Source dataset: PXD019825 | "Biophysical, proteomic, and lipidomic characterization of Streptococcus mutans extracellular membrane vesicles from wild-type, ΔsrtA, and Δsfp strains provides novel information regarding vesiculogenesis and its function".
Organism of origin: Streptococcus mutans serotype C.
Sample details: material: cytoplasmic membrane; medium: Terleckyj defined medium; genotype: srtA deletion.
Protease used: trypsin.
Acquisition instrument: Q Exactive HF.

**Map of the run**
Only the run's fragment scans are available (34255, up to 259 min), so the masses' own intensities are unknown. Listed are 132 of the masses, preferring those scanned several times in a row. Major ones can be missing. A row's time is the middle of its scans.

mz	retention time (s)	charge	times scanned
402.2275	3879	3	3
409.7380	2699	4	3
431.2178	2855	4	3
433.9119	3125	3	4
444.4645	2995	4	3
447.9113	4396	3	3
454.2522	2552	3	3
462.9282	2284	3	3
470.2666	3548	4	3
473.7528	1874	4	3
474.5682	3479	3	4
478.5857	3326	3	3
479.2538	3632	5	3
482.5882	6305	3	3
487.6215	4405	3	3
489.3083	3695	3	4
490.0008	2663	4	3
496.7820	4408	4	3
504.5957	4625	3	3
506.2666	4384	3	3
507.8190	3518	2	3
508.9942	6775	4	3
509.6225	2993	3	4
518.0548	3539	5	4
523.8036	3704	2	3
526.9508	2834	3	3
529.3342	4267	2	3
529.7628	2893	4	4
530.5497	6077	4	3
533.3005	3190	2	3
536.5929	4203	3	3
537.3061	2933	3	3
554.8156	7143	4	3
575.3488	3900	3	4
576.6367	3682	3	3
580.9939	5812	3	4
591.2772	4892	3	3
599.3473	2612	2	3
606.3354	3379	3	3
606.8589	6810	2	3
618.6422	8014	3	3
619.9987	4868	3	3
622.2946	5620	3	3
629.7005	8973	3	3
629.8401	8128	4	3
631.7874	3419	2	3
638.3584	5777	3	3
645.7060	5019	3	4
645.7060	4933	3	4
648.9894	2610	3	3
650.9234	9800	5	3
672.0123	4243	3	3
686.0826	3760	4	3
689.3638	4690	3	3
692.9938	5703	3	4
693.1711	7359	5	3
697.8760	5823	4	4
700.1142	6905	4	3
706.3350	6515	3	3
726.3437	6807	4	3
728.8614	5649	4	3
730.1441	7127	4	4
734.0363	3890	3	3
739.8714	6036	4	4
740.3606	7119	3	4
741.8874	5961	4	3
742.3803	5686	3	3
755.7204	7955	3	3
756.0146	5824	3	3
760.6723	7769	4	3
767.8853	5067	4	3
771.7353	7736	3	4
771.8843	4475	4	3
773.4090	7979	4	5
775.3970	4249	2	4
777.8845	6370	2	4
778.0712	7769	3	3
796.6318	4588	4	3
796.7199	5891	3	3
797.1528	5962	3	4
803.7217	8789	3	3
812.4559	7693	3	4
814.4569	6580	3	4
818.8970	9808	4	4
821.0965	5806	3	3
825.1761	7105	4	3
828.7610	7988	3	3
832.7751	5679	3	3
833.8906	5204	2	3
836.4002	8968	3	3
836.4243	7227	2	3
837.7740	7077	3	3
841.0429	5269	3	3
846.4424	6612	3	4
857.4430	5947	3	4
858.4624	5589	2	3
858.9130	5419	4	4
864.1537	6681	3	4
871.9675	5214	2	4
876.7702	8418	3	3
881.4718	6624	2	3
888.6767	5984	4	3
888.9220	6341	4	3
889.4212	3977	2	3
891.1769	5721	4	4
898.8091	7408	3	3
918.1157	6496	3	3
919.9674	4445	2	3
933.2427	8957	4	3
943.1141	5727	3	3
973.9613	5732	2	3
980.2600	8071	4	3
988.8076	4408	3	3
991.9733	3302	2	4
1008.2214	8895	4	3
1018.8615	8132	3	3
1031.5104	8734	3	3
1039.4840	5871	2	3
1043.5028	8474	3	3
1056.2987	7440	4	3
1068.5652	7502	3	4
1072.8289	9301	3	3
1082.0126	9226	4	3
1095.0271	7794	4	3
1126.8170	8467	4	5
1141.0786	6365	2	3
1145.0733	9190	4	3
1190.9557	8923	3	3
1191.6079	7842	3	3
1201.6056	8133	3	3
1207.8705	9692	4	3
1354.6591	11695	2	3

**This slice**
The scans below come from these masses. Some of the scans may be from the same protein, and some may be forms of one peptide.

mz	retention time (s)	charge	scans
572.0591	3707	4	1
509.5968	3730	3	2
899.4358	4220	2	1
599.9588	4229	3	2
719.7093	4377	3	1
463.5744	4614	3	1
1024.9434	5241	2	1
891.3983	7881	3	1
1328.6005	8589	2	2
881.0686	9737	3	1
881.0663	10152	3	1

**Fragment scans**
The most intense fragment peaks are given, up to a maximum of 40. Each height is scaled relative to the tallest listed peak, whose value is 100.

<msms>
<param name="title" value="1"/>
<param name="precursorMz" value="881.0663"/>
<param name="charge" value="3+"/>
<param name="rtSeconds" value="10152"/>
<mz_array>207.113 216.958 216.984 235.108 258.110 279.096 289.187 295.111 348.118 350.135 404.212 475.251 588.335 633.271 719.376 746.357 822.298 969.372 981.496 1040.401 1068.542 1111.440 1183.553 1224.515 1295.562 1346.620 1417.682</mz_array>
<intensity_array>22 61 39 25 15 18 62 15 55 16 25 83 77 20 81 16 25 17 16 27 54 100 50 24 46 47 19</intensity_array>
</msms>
Assignment: YGEEPN(+0.98)MFAALAYDSVYMIADAAK (confidence 0.90)
Protein: ABC transporter substrate-binding protein (IGS65_000420, A0AAX1K2I9)
Explained peaks:
289.187 → y3
404.212 → y4
475.251 → y5
588.335 → y6
719.376 → y7
981.496 → y9
1068.542 → y10
1183.553 → y11
1346.620 → y12
1417.682 → y13
350.135 → b3
822.298 → b7
969.372 → b8
1040.401 → b9
1111.440 → b10
1224.515 → b11
1295.562 → b12
207.113 → int AY-CO
235.108 → int AY
258.110 → int ADA
279.096 → int YD
295.111 → int YM
633.271 → int PN(+0.98)MFAA

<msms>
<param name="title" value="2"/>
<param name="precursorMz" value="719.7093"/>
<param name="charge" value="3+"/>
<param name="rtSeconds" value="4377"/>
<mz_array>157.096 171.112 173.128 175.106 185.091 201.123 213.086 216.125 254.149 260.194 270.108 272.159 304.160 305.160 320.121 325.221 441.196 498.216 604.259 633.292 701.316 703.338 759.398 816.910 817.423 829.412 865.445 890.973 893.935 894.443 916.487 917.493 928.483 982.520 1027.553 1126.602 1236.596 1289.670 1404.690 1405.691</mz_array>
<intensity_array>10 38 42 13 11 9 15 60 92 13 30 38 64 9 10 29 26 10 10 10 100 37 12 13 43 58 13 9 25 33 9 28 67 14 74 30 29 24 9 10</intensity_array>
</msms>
Assignment: GLTVGPDIDYVVVKPANDER (confidence 0.99)
Protein: Isoleucine--tRNA ligase (ileS, Q8DVD3)
Explained peaks:
304.160 → y2
604.259 → y5
701.316 → y6
829.412 → y7
928.483 → y8
1027.553 → y9
1126.602 → y10
1289.670 → y11
1404.690 → y12
759.398 → y13²⁺
816.910 → y14²⁺
865.445 → y15²⁺
893.935 → y16²⁺
171.112 → b2
272.159 → b3
254.149 → b3-H2O
157.096 → int VG
173.128 → int TV-CO
185.091 → int PD-CO
201.123 → int TV
213.086 → int PD
270.108 → int GPD
325.221 → int VKP
441.196 → int PDID
894.443 → y16²⁺ 13C
1405.691 → y12 13C

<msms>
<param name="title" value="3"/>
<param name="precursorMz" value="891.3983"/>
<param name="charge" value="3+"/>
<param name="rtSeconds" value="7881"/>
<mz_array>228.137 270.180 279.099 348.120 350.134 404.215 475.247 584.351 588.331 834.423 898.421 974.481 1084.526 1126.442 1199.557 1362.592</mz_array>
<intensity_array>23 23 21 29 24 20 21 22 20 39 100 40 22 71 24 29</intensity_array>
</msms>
Relative to scan 1, the neutral mass is about 31.00 Da heavier. Shared peaks include scan 1's b3, y4, y5 and y6.
Assignment: YGEEPNM(+15.99)FAALAYDSVYM(+15.99)IADAAK (confidence 0.90)
Protein: ABC transporter substrate-binding protein (IGS65_000420, A0AAX1K2I9)
Explained peaks:
404.215 → y4
475.247 → y5
588.331 → y6
898.421 → y8
1084.526 → y10
1199.557 → y11
1362.592 → y12
350.134 → b3
1126.442 → b10

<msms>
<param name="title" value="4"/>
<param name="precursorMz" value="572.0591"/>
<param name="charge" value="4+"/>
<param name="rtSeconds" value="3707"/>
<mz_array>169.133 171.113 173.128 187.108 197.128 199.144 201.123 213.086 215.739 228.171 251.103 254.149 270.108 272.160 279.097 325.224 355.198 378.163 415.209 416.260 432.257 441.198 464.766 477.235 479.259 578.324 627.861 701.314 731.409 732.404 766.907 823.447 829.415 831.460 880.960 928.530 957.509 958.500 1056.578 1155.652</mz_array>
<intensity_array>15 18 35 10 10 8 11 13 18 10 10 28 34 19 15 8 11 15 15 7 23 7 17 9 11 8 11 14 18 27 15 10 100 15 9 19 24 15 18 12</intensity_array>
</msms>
Against scan 2, this peptide measures about 128.10 Da heavier. Shared peaks include that scan's b2 and b3. Moved by the same mass: that scan's y2 to 432.257 (y3 here), y6 to 829.415 (y7 here), y7 to 957.509 (y8 here), y8 to 1056.578 (y9 here), y9 to 1155.652 (y10 here).
Assignment: GLTVGPDIDYVVVKPANDERK (confidence 0.99)
Protein: Isoleucine--tRNA ligase (ileS, Q8DVD3)
Explained peaks:
432.257 → y3
829.415 → y7
415.209 → y7²⁺
957.509 → y8
479.259 → y8²⁺
1056.578 → y9
1155.652 → y10
578.324 → y10²⁺
627.861 → y11²⁺
766.907 → y13²⁺
823.447 → y14²⁺
880.960 → y15²⁺
171.113 → b2
272.160 → b3
254.149 → b3-H2O
173.128 → int TV-CO
199.144 → int VV
201.123 → int TV
213.086 → int PD
228.171 → int VK
251.103 → int DY-CO
270.108 → int GPD
279.097 → int DY
325.224 → int VKP
355.198 → int TVGP
378.163 → int DYV
441.198 → int PDID
477.235 → int DYVV

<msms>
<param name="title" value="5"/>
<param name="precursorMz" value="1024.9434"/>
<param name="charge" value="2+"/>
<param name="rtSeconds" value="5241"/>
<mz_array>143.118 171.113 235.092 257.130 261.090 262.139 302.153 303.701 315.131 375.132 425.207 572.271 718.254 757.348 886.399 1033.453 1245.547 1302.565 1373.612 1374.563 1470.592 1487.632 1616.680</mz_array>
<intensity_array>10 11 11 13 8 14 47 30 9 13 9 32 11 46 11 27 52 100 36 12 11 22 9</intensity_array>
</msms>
Assignment: GIMMENAGPDFEGQFYDK (confidence 0.99)
Protein: Isoleucine--tRNA ligase (ileS, Q8DVD3)
Explained peaks:
262.139 → y2
425.207 → y3
572.271 → y4
757.348 → y6
886.399 → y7
1033.453 → y8
1245.547 → y10
1302.565 → y11
1373.612 → y12
1487.632 → y13
1616.680 → y14
171.113 → b2
302.153 → b3
1470.592 → y13-NH3
143.118 → a2
261.090 → int ME
315.131 → int ENA
375.132 → int MEN

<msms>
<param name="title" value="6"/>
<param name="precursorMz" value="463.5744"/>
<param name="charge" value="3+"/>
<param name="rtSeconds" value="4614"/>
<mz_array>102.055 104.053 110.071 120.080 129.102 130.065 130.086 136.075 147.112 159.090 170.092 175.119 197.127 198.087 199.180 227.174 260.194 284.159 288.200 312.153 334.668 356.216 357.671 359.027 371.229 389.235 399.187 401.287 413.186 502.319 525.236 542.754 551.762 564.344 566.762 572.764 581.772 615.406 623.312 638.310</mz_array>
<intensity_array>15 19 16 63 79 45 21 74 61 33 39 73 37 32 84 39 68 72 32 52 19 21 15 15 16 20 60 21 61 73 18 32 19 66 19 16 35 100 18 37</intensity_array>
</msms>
Assignment: unknown

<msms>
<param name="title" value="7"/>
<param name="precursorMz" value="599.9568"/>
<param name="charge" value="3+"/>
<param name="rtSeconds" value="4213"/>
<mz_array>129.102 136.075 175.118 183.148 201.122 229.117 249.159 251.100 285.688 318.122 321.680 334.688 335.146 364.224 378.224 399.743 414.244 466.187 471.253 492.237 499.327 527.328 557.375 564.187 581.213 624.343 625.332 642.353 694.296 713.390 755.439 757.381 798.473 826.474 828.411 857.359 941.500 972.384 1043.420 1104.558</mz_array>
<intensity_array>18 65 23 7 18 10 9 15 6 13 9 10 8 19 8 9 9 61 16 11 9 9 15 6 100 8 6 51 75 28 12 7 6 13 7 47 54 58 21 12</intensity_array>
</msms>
Assignment: RKEIDLADYLDMC(+57.02)R (confidence 0.99)
Protein: Isoleucine--tRNA ligase (ileS, Q8DVD3)
Explained peaks:
175.118 → y1
335.146 → y2
466.187 → y3
581.213 → y4
694.296 → y5
857.359 → y6
972.384 → y7
1043.420 → y8
414.244 → b3
527.328 → b4
642.353 → b5
321.680 → b5²⁺
755.439 → b6
378.224 → b6²⁺
826.474 → b7
941.500 → b8
471.253 → b8²⁺
1104.558 → b9
318.122 → y2-NH3
564.187 → y4-NH3
624.343 → b5-H2O
625.332 → b5-NH3
798.473 → a7
201.122 → int ID-CO
229.117 → int ID
136.075 → imm(Y)

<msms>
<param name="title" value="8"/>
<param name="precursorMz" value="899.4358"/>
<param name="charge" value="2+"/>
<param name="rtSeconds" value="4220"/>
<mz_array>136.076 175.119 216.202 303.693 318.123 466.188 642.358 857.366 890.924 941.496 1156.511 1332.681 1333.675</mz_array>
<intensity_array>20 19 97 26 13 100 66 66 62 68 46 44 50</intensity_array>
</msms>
Same neutral mass as scan 7, at another charge and at about the same time. Recurring here: scan 7's b5, b8, y1, y3 and y6.
Assignment: RKEIDLADYLDMC(+57.02)R (confidence 0.90)
Protein: Isoleucine--tRNA ligase (ileS, Q8DVD3)
Explained peaks:
175.119 → y1
466.188 → y3
857.366 → y6
1156.511 → y9
642.358 → b5
941.496 → b8
1332.681 → b11
318.123 → y2-NH3
890.924 → prec-NH3²⁺
136.076 → imm(Y)
1333.675 → b11 13C

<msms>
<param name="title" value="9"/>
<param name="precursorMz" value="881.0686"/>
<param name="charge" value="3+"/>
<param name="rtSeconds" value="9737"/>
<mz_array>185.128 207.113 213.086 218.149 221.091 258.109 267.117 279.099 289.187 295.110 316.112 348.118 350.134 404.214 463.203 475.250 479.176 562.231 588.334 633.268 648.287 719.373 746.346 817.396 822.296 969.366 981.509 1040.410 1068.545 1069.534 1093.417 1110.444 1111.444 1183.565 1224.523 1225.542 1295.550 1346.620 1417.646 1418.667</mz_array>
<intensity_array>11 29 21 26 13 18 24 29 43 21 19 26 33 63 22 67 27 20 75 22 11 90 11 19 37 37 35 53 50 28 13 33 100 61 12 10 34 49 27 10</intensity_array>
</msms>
Same precursor as scan 1, but 7 min earlier. Recurring here: that scan's y4, y5, y6, y7, y9, y10, y11 and y12.
Assignment: YGEEPN(+0.98)MFAALAYDSVYMIADAAK (confidence 0.95)
Protein: ABC transporter substrate-binding protein (IGS65_000420, A0AAX1K2I9)
Explained peaks:
218.149 → y2
289.187 → y3
404.214 → y4
475.250 → y5
588.334 → y6
719.373 → y7
981.509 → y9
1068.545 → y10
1183.565 → y11
1346.620 → y12
221.091 → b2
350.134 → b3
479.176 → b4
822.296 → b7
969.366 → b8
1040.410 → b9
1111.444 → b10
1224.523 → b11
1295.550 → b12
1093.417 → b10-H2O
185.128 → int AL
213.086 → int PN(+0.98)
258.109 → int ADA
267.117 → int YM-CO
279.099 → int YD
295.110 → int YM
316.112 → int GEE
562.231 → int PN(+0.98)MFA
633.268 → int PN(+0.98)MFAA

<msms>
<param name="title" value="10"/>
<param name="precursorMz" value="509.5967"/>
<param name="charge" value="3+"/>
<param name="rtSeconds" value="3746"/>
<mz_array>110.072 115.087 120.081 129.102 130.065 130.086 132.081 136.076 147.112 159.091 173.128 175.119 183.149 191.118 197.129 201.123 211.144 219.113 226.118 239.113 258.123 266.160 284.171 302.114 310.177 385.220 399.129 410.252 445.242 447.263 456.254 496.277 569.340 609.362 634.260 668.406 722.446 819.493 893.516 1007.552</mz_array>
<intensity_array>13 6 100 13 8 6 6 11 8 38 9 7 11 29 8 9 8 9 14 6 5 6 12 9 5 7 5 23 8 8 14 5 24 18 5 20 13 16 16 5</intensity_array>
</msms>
Assignment: FAWDNPQVLATHK (confidence 0.99)
Protein: Isoleucine--tRNA ligase (ileS, Q8DVD3)
Explained peaks:
147.112 → y1
284.171 → y2
385.220 → y3
456.254 → y4
569.340 → y5
668.406 → y6
893.516 → y8
447.263 → y8²⁺
1007.552 → y9
219.113 → b2
634.260 → b5
129.102 → y1-H2O
130.086 → y1-NH3
266.160 → y2-H2O
191.118 → a2
226.118 → int PQ
239.113 → int TH
258.123 → int AW
302.114 → int WD
110.072 → imm(H)
120.081 → imm(F)
159.091 → imm(W)
Another precursor seems to contribute: LSPLLSVYK [z=2] - b2 201.123, y2 310.177, y4 496.277, y5 609.362, y6 722.446, y7 819.493

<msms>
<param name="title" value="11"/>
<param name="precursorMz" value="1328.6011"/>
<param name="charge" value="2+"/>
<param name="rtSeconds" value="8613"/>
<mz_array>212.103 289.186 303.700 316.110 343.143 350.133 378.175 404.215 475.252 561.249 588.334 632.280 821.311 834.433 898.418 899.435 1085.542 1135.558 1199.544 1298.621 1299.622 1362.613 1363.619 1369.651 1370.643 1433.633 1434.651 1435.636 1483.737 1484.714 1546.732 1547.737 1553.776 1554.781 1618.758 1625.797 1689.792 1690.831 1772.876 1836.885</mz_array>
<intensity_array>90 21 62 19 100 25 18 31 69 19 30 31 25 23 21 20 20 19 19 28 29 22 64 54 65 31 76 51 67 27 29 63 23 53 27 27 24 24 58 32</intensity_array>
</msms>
Compared with scan 3, this peptide measures about 15.99 Da lighter. The peaks in common include that scan's b3, y4, y5, y6, y8, y11 and y12.
Assignment: YGEEPNMFAALAYDSVYM(+15.99)IADAAK (confidence 0.90)
Protein: ABC transporter substrate-binding protein (IGS65_000420, A0AAX1K2I9)
Explained peaks:
289.186 → y3
404.215 → y4
475.252 → y5
588.334 → y6
898.418 → y8
1199.544 → y11
1362.613 → y12
1546.732 → y14
350.133 → b3
821.311 → b7
834.433 → y8-CH4SO
1135.558 → y11-CH4SO
1298.621 → y12-CH4SO
1369.651 → y13-CH4SO
1553.776 → y15-CH4SO
1299.622 → y12-CH4SO 13C
1370.643 → y13-CH4SO 13C

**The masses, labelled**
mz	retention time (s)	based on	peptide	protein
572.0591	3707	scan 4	GLTVGPDIDYVVVKPANDERK	ileS
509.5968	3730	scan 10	FAWDNPQVLATHK	ileS
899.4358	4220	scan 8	RKEIDLADYLDMC(+57.02)R	ileS
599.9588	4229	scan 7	RKEIDLADYLDMC(+57.02)R	ileS
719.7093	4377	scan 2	GLTVGPDIDYVVVKPANDER	ileS
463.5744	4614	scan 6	unlabelled	-
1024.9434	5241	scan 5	GIMMENAGPDFEGQFYDK	ileS
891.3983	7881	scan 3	YGEEPNM(+15.99)FAALAYDSVYM(+15.99)IADAAK	ABC transporter substrate-binding protein (A0AAX1K2I9)
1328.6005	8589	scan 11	YGEEPNMFAALAYDSVYM(+15.99)IADAAK	ABC transporter substrate-binding protein (A0AAX1K2I9)
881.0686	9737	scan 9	YGEEPN(+0.98)MFAALAYDSVYMIADAAK	ABC transporter substrate-binding protein (A0AAX1K2I9)
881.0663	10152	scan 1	YGEEPN(+0.98)MFAALAYDSVYMIADAAK	ABC transporter substrate-binding protein (A0AAX1K2I9)

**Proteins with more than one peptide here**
- Scans 2, 4, 5, 7, 8 and 10: 5 peptides of Isoleucine--tRNA ligase (ileS, Q8DVD3). These scans cover residues 112-125, 242-262, 277-289 and 354-371 of its 930 residues.